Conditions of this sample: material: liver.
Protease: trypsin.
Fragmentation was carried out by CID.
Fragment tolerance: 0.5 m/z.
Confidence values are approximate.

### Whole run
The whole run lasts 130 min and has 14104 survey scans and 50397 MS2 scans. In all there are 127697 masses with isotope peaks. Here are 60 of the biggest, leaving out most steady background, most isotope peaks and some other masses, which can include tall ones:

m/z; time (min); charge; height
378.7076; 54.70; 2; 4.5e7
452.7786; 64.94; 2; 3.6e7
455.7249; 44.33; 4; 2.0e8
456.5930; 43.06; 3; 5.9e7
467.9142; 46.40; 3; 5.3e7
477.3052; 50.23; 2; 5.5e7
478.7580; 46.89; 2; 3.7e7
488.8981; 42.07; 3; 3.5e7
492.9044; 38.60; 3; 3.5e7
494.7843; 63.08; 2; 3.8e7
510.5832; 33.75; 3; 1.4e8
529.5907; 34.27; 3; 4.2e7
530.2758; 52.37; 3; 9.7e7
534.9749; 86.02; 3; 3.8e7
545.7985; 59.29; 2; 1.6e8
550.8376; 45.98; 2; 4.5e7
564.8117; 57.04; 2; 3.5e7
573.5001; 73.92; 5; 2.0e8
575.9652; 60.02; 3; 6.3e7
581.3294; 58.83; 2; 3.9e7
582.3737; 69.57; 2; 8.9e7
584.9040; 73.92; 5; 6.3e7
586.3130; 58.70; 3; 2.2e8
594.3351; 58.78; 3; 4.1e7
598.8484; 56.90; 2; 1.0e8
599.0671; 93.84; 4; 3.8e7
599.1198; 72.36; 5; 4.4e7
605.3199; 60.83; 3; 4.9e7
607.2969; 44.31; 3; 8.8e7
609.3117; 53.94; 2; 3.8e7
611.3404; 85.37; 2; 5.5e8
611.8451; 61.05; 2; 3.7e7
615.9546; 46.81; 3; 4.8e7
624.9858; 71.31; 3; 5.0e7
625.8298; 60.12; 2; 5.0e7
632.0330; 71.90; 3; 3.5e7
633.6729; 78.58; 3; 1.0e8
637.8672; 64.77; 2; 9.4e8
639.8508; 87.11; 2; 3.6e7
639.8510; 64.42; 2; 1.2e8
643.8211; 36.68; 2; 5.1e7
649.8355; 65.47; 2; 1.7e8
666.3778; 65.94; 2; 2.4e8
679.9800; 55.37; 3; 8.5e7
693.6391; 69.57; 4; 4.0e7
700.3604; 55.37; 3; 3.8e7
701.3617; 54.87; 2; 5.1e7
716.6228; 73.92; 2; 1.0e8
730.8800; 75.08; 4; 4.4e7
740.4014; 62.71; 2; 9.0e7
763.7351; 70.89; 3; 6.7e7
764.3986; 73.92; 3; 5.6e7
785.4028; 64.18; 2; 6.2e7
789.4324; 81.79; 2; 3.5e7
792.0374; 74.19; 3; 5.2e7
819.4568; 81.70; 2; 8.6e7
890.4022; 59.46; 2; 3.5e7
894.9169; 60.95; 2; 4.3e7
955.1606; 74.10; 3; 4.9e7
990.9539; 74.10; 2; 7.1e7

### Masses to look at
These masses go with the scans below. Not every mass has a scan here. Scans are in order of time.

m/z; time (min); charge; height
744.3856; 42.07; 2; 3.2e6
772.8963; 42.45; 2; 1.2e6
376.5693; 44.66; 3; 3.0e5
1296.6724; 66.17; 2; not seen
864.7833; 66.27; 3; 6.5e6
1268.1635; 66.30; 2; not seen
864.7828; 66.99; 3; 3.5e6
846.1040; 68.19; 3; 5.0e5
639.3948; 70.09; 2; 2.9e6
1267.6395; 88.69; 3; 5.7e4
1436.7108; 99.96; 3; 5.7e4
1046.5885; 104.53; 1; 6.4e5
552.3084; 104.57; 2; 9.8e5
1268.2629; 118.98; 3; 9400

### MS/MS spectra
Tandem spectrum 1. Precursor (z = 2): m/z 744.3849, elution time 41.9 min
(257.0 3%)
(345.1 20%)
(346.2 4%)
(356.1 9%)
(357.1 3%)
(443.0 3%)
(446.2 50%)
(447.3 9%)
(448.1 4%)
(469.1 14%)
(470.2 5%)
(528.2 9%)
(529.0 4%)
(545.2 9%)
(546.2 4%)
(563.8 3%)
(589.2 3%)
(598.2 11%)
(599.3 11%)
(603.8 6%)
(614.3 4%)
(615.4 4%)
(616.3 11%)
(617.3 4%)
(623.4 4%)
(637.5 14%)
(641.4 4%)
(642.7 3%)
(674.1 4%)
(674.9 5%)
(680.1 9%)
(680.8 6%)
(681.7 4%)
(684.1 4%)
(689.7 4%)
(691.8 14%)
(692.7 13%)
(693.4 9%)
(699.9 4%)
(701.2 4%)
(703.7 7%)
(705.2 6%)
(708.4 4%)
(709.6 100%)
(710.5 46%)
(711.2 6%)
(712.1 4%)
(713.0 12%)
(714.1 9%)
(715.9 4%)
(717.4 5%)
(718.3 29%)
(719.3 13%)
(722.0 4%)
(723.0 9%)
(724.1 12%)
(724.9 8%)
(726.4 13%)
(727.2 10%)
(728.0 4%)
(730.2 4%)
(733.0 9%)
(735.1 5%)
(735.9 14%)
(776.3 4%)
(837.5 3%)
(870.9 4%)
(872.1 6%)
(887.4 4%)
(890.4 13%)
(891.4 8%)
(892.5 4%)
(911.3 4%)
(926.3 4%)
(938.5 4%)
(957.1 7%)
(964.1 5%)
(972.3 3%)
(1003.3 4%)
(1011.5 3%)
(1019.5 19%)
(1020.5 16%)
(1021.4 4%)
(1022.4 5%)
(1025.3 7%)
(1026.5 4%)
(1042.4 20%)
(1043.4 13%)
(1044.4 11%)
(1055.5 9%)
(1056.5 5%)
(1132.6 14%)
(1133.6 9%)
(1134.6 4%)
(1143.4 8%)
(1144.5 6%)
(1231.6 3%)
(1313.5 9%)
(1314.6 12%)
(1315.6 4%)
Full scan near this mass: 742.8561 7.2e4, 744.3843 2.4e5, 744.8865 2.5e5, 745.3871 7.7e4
Putative IDs:
- GAQVIENC[+57.0215]AVTGIR, 99%
Peak assignments: y4 = 446.2 | y3 = 345.1 | b10 = 1042.4 | y9 = 1019.5 | y9+i = 1020.5 | b5 = 469.1 | y10 = 1132.6 | y8 = 890.4 | b10+i = 1043.4 | b6 = 598.2 | y6 = 616.3 | y5-NH3 = 528.2 | y4+i = 447.3 | y10+i = 1133.6 | y5 = 545.2 | b13 = 1313.5 | b4 = 356.1 | b11 = 1143.4 | y8+i = 891.4 | b10-NH3 = 1025.3 | b11+i = 1144.5 | b5+i = 470.2 | y6+i = 617.3 | b9-NH3 = 926.3 | y7 = 776.3 | y5+i = 546.2 | y11 = 1231.6 | b3 = 257.0

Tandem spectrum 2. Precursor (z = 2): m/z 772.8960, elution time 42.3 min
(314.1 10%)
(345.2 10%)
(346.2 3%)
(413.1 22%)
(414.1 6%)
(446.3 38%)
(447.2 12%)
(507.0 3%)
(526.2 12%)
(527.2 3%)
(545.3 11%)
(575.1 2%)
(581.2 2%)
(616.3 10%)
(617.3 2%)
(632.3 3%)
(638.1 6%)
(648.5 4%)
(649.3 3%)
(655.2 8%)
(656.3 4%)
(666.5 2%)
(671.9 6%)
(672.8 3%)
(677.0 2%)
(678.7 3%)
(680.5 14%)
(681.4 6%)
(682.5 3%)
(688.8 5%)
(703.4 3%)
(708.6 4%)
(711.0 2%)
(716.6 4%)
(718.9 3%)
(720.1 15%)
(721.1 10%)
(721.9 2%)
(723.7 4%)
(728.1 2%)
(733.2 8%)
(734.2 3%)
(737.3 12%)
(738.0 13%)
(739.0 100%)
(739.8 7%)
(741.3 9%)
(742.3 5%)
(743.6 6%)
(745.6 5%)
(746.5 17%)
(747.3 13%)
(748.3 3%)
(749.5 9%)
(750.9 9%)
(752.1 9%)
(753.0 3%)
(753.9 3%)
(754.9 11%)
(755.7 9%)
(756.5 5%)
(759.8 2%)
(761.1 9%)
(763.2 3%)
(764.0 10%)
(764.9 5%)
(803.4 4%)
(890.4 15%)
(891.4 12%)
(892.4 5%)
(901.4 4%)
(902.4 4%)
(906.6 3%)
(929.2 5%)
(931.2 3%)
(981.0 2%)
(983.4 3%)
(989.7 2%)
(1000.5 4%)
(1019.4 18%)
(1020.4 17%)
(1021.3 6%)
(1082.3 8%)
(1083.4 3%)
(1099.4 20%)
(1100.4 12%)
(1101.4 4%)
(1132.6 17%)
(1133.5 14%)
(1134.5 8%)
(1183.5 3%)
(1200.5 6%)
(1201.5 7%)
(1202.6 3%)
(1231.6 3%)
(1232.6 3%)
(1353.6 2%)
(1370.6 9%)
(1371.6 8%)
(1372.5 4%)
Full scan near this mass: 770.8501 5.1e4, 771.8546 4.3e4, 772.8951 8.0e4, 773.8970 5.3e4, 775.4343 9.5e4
Compared with scan 1, the neutral mass is about 57.02 Da heavier. Shared peaks include scan 1's y3, y4, y5, y6, y8, y9, y10 and y11. Shifted by that mass: scan 1's b3 to 314.1, b4 to 413.1, b5 to 526.2, b6 to 655.2, b10 to 1099.4.
Putative IDs:
- [+57.0215]-GAQVIENC[+57.0215]AVTGIR, 75%
Peak assignments: y4 = 446.3 | b4 = 413.1 | b10 = 1099.4 | y9 = 1019.4 | y10 = 1132.6 | y8 = 890.4 | y10+i = 1133.5 | y12²⁺ = 680.5 | b10+i = 1100.4 | y4+i = 447.2 | b5 = 526.2 | y5 = 545.3 | b3 = 314.1 | y3 = 345.2 | p-H2O²⁺ = 764.0 | y6 = 616.3 | a7 = 741.3 | b13 = 1370.6 | b6 = 655.2 | b13+i = 1371.6 | b11 = 1200.5 | b4+i = 414.1 | b6+i = 656.3 | a8 = 901.4 | b9-NH3 = 983.4 | y11 = 1231.6 | b11-NH3 = 1183.5 | y6+i = 617.3 | b13-NH3 = 1353.6

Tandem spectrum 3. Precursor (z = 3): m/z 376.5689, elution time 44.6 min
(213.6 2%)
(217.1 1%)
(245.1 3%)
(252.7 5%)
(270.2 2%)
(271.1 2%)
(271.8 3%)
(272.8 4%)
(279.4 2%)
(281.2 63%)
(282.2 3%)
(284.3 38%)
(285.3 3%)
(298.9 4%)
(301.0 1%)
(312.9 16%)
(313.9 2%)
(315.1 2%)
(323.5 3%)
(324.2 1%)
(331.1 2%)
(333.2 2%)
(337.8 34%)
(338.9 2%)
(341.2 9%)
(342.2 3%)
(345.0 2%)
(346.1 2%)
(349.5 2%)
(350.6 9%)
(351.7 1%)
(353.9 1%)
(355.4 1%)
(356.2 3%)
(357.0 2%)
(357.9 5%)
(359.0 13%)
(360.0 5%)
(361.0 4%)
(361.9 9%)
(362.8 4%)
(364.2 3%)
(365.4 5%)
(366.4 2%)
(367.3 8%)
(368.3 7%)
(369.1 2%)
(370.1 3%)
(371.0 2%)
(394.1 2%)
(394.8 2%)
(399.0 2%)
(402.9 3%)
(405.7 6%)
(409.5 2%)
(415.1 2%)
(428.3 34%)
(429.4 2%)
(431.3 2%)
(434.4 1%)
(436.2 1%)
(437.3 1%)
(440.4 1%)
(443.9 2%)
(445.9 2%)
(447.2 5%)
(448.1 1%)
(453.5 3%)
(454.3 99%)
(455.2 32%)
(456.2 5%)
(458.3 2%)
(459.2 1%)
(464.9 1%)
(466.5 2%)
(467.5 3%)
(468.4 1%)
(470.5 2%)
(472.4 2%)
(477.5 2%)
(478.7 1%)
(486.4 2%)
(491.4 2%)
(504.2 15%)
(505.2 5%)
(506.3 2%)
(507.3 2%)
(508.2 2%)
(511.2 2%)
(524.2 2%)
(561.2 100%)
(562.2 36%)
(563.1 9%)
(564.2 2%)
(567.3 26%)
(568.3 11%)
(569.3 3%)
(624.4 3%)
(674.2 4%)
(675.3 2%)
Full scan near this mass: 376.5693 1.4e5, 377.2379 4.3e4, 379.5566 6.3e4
Putative IDs:
- KIVILGGNWK, 99%
Peak assignments: y5 = 561.2 | b4 = 454.3 | y5²⁺ = 281.2 | b5²⁺ = 284.3 | y5+i = 562.2 | y6²⁺ = 337.8 | b4+i = 455.2 | b5 = 567.3 | b6²⁺ = 312.9 | y4 = 504.2 | b5+i = 568.3 | b3 or b7²⁺ = 341.2 | y3 = 447.2 | y4+i = 505.2 | y6 = 674.2 | b6 = 624.4 | y2 = 333.2 | y6+i = 675.3 | y3+i = 448.1

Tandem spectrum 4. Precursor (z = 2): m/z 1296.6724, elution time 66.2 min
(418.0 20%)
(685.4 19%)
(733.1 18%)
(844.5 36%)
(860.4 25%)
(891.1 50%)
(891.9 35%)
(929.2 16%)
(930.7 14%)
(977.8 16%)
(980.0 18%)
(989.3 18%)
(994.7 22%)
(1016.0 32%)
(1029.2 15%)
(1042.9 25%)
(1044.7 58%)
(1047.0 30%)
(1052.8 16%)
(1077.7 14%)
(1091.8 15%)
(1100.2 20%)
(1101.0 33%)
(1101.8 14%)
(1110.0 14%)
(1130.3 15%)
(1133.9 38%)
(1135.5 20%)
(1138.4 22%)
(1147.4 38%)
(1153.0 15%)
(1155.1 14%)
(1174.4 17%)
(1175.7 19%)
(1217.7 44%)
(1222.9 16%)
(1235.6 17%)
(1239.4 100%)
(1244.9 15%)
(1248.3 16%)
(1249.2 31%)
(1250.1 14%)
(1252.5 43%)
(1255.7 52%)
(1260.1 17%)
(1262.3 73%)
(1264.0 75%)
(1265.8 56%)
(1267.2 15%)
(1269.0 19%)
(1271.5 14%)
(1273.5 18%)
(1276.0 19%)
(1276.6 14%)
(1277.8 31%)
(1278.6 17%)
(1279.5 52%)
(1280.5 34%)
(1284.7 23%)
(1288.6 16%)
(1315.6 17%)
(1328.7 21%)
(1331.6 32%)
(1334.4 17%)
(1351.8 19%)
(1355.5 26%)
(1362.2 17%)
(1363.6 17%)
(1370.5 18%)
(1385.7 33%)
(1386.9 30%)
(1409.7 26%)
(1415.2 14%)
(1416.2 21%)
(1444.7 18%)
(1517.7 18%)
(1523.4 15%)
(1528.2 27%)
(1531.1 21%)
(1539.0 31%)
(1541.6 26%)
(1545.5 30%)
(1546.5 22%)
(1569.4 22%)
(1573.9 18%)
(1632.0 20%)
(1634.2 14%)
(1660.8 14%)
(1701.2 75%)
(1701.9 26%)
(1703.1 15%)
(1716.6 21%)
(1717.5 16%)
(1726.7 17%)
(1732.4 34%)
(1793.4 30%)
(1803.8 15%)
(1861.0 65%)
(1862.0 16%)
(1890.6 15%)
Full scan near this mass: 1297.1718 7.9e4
Putative IDs:
- SAYALGGLGSGIC[+57.0215]PNKE[+57.0215]TLIDLGTK, 20%
- SAYALGGLGSGIC[+57.0215]PNK[+57.0215]ETLIDLGTK, 10%
- SAYALGGLGSGIC[+57.0215]PNKETLID[+57.0215]LGTK, 5%
Peak assignments, taking the likeliest candidate: y23²⁺ = 1217.7 | y12 = 1385.7 | y21²⁺ = 1101.0 | y19²⁺ = 1016.0 | y13 = 1545.5 | y8 = 860.4 | y13+i = 1546.5 | y4 = 418.0 | y11 = 1288.6 | y17²⁺ = 930.7

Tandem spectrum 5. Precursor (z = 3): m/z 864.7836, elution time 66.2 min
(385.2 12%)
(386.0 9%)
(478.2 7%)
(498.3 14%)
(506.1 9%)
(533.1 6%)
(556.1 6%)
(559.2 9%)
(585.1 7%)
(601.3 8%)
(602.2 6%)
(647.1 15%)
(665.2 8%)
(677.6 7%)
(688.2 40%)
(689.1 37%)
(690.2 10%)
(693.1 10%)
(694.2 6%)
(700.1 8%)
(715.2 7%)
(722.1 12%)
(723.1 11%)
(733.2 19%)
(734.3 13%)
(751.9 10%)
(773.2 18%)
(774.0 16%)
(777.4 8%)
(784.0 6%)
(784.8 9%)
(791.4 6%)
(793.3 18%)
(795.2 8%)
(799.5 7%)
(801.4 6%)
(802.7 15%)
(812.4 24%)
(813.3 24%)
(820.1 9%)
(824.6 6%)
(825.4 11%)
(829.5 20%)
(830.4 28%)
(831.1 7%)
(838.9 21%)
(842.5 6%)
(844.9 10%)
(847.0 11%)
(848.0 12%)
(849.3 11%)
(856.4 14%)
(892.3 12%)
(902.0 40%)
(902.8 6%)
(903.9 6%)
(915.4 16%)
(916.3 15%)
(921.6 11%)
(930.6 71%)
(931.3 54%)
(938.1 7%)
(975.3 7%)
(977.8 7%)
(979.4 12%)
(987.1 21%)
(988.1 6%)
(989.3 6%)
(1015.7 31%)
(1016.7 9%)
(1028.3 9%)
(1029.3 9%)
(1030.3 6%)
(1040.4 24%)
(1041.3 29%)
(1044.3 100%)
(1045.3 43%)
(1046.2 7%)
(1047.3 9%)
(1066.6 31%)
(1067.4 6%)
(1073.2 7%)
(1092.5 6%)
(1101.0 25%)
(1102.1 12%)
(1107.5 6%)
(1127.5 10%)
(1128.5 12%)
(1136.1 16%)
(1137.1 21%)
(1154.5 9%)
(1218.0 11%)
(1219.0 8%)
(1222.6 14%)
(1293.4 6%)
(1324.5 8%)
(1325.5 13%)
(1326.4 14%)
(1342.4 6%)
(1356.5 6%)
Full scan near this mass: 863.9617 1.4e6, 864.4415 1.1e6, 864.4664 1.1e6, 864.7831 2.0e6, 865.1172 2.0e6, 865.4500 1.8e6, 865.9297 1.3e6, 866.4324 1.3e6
Putative IDs:
- SAYALGGLGSGIC[+57.0215]PNKE[+57.0215]TLIDLGTK, 45%
- SAYALGGLGSGIC[+57.0215]PNK[+57.0215]ETLIDLGTK, 15%
- SAYALGGLGSGIC[+57.0215]PNKETLID[+57.0215]LGTK, 5%
Peak assignments, taking the likeliest candidate: y20²⁺ = 1044.3 | y17²⁺ = 930.6 | y16²⁺ = 902.0 | y19²⁺ = 1015.7 | y21²⁺ = 1101.0 | y18²⁺ = 987.1 | b8 = 733.2 | y23²⁺ = 1218.0 | b5 = 506.1 | y8-H2O = 842.5 | y5 = 533.1

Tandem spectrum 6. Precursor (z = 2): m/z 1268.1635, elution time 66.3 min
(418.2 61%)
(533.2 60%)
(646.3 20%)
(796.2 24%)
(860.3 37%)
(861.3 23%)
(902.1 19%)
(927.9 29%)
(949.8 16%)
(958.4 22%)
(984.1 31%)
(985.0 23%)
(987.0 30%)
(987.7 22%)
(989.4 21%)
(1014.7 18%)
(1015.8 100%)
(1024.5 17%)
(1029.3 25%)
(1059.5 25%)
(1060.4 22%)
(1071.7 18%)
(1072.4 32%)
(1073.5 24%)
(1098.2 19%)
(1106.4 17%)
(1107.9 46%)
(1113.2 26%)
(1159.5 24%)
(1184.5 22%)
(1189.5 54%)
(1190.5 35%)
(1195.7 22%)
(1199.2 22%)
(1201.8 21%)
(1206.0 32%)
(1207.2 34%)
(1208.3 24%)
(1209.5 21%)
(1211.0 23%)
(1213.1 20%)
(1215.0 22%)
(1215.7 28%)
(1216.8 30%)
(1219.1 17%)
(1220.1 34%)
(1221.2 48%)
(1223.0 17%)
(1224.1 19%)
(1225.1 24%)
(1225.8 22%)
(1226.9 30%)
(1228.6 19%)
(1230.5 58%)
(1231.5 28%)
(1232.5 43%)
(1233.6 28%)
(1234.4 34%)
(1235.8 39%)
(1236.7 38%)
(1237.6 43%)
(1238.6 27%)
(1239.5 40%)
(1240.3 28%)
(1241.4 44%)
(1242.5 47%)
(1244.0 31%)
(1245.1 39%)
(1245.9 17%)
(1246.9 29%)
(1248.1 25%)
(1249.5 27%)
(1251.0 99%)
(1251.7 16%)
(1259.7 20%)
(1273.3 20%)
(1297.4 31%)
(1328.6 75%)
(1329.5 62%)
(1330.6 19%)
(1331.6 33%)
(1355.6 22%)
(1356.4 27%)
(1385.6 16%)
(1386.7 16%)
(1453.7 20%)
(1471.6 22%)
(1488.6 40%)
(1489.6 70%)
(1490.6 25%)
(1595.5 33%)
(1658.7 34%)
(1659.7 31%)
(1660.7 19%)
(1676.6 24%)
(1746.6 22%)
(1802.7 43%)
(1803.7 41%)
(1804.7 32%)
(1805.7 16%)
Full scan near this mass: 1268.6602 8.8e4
Putative IDs:
- SAYALGGLGSGIC[+57.0215]PNKETLIDLGTK, 99%
Peak assignments: y12 = 1328.6 | y12+i = 1329.5 | y4 = 418.2 | y5 = 533.2 | b13-H2O or y23²⁺ = 1189.5 | y17 = 1802.7 | y17+i = 1803.7 | y13 = 1488.6 | y8 = 860.3 | y15 = 1658.7 | y15+i = 1659.7 | y19²⁺ = 987.0 | b12-H2O = 1029.3 | y8+i = 861.3 | y18²⁺ = 958.4 | y13-NH3 = 1471.6 | y9 = 989.4 | y6 = 646.3 | y17²⁺ = 902.1

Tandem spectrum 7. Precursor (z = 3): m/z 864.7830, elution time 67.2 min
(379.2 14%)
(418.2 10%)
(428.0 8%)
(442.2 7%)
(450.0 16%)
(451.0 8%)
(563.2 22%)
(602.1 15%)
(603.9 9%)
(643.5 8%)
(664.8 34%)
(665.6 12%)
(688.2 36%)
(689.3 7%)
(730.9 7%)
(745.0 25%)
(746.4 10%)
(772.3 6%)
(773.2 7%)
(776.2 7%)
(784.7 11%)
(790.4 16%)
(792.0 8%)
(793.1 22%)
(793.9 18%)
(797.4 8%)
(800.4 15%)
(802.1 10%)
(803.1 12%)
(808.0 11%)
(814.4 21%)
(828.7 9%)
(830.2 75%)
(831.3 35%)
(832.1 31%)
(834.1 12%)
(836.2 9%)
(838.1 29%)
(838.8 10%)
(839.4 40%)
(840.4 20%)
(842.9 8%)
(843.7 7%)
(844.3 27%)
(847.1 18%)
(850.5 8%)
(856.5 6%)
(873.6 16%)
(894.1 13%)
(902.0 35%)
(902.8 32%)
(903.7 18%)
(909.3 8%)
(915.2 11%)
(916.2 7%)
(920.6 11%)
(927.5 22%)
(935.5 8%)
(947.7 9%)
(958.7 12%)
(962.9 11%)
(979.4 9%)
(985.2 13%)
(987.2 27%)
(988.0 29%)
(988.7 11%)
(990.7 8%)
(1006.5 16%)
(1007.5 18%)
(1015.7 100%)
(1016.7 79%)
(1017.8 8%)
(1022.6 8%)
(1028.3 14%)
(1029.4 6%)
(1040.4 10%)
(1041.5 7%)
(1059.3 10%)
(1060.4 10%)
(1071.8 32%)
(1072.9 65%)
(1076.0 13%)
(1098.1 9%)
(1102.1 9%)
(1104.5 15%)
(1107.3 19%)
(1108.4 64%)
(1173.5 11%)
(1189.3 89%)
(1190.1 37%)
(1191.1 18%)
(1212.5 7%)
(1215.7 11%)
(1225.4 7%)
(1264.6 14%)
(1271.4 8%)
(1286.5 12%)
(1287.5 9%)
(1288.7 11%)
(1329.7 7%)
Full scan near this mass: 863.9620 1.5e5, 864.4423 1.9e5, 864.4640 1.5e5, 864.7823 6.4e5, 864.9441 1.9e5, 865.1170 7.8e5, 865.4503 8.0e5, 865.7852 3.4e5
Relative to scan 6, the neutral mass is about 57.01 Da heavier. The peaks in common include that scan's y4, y17²⁺, y18²⁺ and y19²⁺.
Putative IDs:
- [+57.0215]-SAYALGGLGSGIC[+57.0215]PNKETLIDLGTK, 75%
Peak assignments: y20²⁺ = 1015.7 | y23²⁺ = 1189.3 | y15²⁺ = 830.2 | y17²⁺ = 902.0 | y12²⁺ = 664.8 | y21²⁺ = 1071.8 | y19²⁺ = 987.2 | y13²⁺ = 745.0 | b5 = 563.2 | y16²⁺ = 873.6 | b8 = 790.4 | b12 = 1104.5 | b3 = 379.2 | b13 = 1264.6 | y18²⁺ = 958.7 | y4 = 418.2 | b8-H2O = 772.3

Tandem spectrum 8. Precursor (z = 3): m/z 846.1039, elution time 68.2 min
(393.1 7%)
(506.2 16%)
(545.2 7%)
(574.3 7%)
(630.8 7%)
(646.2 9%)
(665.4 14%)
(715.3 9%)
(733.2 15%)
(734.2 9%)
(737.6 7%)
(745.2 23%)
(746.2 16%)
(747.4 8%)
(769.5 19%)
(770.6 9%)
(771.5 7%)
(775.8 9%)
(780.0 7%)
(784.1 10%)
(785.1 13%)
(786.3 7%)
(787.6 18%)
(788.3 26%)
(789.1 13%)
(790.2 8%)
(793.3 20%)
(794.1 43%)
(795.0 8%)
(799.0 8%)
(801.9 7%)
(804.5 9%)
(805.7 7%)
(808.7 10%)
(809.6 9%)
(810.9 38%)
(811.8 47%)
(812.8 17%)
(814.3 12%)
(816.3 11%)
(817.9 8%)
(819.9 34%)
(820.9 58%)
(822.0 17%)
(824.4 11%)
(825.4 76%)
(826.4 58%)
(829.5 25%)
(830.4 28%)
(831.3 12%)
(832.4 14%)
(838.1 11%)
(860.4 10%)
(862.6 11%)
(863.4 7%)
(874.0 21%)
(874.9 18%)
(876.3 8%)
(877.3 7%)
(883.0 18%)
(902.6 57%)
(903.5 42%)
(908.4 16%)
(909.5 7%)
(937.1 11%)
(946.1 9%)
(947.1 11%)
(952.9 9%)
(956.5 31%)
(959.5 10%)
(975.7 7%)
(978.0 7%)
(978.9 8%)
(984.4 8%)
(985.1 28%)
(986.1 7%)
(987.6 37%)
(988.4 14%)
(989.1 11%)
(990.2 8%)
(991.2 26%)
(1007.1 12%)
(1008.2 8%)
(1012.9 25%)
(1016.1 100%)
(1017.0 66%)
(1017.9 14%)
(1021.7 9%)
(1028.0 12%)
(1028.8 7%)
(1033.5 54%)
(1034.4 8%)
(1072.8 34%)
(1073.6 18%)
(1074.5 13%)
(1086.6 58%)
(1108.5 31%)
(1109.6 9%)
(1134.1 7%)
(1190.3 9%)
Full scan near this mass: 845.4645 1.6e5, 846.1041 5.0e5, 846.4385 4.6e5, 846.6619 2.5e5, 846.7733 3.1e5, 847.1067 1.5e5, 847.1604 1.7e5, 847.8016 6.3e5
Putative IDs:
- SAYALGGLGSGIC[+57.0215]PN[+0.9840]KETLIDLGTK, 90%
Peak assignments: y20²⁺ = 1016.1 | y17²⁺ = 902.6 | y19²⁺ = 987.6 | y21²⁺ = 1072.8 | y22²⁺ = 1108.5 | y16²⁺ = 874.0 | b5 = 506.2 | y12²⁺ = 665.4 | y8 = 860.4 | b19²⁺ = 946.1 | y14²⁺ = 801.9 | b4 = 393.1 | b6-H2O = 545.2

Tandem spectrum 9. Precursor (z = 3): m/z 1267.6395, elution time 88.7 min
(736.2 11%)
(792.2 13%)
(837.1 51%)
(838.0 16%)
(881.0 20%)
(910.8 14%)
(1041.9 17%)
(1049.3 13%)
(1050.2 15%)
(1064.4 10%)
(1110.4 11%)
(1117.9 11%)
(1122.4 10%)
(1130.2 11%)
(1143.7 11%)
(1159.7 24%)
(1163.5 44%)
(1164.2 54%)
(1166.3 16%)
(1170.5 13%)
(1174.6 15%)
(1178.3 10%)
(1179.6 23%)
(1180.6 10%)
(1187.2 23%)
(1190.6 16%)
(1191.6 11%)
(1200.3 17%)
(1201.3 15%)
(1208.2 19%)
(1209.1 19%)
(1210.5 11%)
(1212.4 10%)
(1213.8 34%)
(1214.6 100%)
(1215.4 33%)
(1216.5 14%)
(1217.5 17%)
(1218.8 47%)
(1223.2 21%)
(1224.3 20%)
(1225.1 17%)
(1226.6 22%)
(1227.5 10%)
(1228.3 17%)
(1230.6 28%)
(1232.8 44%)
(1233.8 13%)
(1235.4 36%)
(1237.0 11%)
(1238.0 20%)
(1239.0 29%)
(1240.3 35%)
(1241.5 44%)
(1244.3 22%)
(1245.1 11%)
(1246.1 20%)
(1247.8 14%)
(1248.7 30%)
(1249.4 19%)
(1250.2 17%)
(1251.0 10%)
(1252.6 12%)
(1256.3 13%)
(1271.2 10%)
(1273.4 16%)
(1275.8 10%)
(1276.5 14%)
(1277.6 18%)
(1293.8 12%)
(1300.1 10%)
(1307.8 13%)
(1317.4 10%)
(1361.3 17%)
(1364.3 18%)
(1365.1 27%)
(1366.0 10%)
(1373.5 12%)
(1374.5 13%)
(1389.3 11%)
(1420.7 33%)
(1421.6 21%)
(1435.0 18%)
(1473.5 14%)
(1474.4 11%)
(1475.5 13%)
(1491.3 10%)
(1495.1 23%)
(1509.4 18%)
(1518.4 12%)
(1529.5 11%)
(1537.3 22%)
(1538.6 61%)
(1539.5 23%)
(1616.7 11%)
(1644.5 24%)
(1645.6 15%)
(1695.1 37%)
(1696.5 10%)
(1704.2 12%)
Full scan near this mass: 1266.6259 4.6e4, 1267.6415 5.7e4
Putative IDs:
- VVNVTGGVSFLNSVTPMDYFPGLNLEGYPNRDSIK via the M+1 peak, 35%
- VVNVTGGVSFLNSVTPMDYFPGLN[+0.9840]LEGYPNRDSIK, 25%
- VVNVTGGVSFLNSVTPMDYFPGLNLEGYPN[+0.9840]RDSIK, 15%
Peak assignments, taking the likeliest candidate: y20²⁺ or y32³⁺ = 1163.5 | y31²⁺ = 1695.1 | y21²⁺ = 1213.8 | y25²⁺ = 1420.7 | y30²⁺ = 1644.5 | y24²⁺ = 1364.3

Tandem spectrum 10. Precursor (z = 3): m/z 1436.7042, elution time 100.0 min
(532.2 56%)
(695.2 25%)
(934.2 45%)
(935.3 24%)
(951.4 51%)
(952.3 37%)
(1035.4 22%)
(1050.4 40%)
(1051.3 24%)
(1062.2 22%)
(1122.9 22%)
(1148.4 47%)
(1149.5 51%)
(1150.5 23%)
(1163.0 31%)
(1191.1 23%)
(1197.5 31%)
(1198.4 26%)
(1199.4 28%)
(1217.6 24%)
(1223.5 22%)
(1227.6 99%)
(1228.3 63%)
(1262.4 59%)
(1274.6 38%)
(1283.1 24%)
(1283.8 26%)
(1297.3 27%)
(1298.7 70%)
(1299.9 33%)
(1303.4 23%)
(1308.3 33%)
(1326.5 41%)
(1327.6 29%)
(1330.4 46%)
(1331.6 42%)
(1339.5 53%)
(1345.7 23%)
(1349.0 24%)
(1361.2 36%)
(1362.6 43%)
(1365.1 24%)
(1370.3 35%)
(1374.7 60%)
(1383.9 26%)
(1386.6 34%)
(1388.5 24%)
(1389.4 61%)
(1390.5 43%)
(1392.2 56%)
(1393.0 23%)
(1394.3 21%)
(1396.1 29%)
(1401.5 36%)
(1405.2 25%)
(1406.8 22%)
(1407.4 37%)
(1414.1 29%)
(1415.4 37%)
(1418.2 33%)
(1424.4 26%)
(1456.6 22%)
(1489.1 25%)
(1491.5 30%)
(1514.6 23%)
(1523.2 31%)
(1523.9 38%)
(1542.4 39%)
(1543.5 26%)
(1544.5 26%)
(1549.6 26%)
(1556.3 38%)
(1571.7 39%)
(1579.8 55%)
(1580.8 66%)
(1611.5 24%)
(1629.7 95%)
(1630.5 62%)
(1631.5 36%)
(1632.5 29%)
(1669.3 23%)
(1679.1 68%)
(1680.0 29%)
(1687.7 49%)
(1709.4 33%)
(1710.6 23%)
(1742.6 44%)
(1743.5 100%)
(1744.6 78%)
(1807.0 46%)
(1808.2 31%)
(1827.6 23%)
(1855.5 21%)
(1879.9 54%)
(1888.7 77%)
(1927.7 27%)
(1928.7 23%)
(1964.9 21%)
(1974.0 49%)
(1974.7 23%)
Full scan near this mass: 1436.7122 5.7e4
Putative IDs:
- SKPVFDFLTILQ[+0.9840]C[+57.0215]C[+57.0215]PTSDGAAAAILSSEEFVQQYGLQSK via the M+1 peak, 80%
Peak assignments: y14 = 1629.7 | b34²⁺ = 1888.7 | b31²⁺ = 1679.1 | y5 = 532.2 | b25²⁺ = 1339.5 | y8 = 951.4 | y31²⁺ = 1687.7 | b10 = 1148.4 | b33²⁺ = 1807.0 | y15 or b32²⁺ = 1742.6 | y11 = 1326.5 | y9 = 1050.4 | y13 = 1542.4 | y28²⁺ = 1523.9 | y38³⁺ = 1407.4 | y8+i = 952.3 | y10 = 1197.5 | b28²⁺ = 1491.5 | y11+i = 1327.6 | y13+i = 1543.5 | y10+i = 1198.4 | y6 = 695.2 | y9+i = 1051.3 | b24²⁺ = 1283.1 | b23-H2O²⁺ = 1217.6 | y28-H2O²⁺ = 1514.6 | b22²⁺ or y23-H2O²⁺ = 1191.1 | b9 = 1035.4 | b36-NH3²⁺ or b36-H2O²⁺ = 1964.9

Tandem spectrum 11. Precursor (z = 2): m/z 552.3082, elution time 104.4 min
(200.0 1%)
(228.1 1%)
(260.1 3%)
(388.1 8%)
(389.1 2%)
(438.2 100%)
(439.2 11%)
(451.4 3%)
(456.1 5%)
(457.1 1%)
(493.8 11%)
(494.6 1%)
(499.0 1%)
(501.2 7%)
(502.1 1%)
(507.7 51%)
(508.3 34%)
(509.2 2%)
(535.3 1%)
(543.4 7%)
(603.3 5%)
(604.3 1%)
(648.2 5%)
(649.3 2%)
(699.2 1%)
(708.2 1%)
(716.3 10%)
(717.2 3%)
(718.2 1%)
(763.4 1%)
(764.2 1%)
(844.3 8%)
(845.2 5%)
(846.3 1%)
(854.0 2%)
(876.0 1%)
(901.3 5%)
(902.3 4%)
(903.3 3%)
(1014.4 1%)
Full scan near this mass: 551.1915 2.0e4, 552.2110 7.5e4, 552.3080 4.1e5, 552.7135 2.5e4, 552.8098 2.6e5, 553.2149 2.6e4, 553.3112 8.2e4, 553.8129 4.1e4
Putative IDs:
- [+57.0215]-GLLDFLQGLA, 65%
Peak assignments: b4-H2O = 438.2 | b4-H2O+i = 439.2 | b6 = 716.3 | y4 = 388.1 | b7 = 844.3 | y5 = 501.2 | b5 = 603.3 | b7+i = 845.2 | y6 = 648.2 | b8 = 901.3 | b4 = 456.1 | b6+i = 717.2 | y3 = 260.1 | y6+i = 649.3 | y4+i = 389.1 | b5+i = 604.3 | b4+i = 457.1 | b9 = 1014.4 | y5+i = 502.1

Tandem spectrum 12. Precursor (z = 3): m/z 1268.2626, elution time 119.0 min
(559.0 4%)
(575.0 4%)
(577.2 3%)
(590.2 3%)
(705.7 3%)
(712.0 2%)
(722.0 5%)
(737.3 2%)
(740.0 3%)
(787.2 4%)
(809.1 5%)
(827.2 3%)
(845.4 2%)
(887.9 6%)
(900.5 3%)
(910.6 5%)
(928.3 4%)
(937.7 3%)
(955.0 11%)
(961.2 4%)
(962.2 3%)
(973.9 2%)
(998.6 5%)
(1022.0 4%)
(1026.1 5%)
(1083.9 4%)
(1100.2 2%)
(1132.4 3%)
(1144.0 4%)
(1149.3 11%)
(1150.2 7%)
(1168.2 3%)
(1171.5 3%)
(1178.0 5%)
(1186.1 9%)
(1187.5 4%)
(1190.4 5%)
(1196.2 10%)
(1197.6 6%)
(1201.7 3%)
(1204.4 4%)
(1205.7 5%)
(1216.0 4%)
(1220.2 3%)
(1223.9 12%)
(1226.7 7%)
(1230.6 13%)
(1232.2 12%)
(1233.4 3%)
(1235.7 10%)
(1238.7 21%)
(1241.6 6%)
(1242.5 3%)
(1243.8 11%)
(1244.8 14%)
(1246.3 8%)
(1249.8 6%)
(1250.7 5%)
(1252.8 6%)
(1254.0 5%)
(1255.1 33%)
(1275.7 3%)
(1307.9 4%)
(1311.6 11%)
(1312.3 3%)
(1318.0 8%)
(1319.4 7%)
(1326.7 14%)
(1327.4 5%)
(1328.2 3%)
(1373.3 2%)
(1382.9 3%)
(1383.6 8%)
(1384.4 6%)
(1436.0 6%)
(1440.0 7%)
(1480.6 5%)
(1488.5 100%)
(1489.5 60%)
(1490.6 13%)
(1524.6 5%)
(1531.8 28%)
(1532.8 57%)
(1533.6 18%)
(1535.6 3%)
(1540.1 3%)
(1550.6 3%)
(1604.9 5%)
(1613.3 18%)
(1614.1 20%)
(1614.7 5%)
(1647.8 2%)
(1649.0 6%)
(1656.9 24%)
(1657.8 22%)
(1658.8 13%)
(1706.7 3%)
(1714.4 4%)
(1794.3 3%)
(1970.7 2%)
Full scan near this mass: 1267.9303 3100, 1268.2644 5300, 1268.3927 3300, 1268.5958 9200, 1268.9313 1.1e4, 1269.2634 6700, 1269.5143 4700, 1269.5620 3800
Putative IDs:
- DTC[+57.0215]LSYSPLLQNMIDEFSDYFLSLC[+57.0215]KDVVSNK via the M+1 peak, 90%
Peak assignments: y25²⁺ = 1488.5 | y26²⁺ = 1531.8 | y28²⁺ = 1656.9 | y27²⁺ = 1613.3 | y22²⁺ = 1326.7 | y30³⁺ = 1196.2 | y17²⁺ = 1026.1 | y20²⁺ = 1205.7 | b7 = 827.2 | b5 = 577.2

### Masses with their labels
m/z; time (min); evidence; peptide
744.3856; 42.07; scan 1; GAQVIENC[+57.0215]AVTGIR
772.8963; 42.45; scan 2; [+57.0215]-GAQVIENC[+57.0215]AVTGIR (uncertain)
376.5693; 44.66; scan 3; KIVILGGNWK
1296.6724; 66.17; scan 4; SAYALGGLGSGIC[+57.0215]PNKE[+57.0215]TLIDLGTK (only a guess)
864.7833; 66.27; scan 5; SAYALGGLGSGIC[+57.0215]PNKE[+57.0215]TLIDLGTK (only a guess)
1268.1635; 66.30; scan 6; SAYALGGLGSGIC[+57.0215]PNKETLIDLGTK
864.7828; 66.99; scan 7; [+57.0215]-SAYALGGLGSGIC[+57.0215]PNKETLIDLGTK (uncertain)
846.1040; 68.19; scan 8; SAYALGGLGSGIC[+57.0215]PN[+0.9840]KETLIDLGTK
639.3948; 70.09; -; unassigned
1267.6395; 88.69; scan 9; VVNVTGGVSFLNSVTPMDYFPGLNLEGYPNRDSIK via the M+1 peak (only a guess)
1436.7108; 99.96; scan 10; SKPVFDFLTILQ[+0.9840]C[+57.0215]C[+57.0215]PTSDGAAAAILSSEEFVQQYGLQSK via the M+1 peak (uncertain)
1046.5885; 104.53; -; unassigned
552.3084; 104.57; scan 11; [+57.0215]-GLLDFLQGLA (uncertain)
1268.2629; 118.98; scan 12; DTC[+57.0215]LSYSPLLQNMIDEFSDYFLSLC[+57.0215]KDVVSNK via the M+1 peak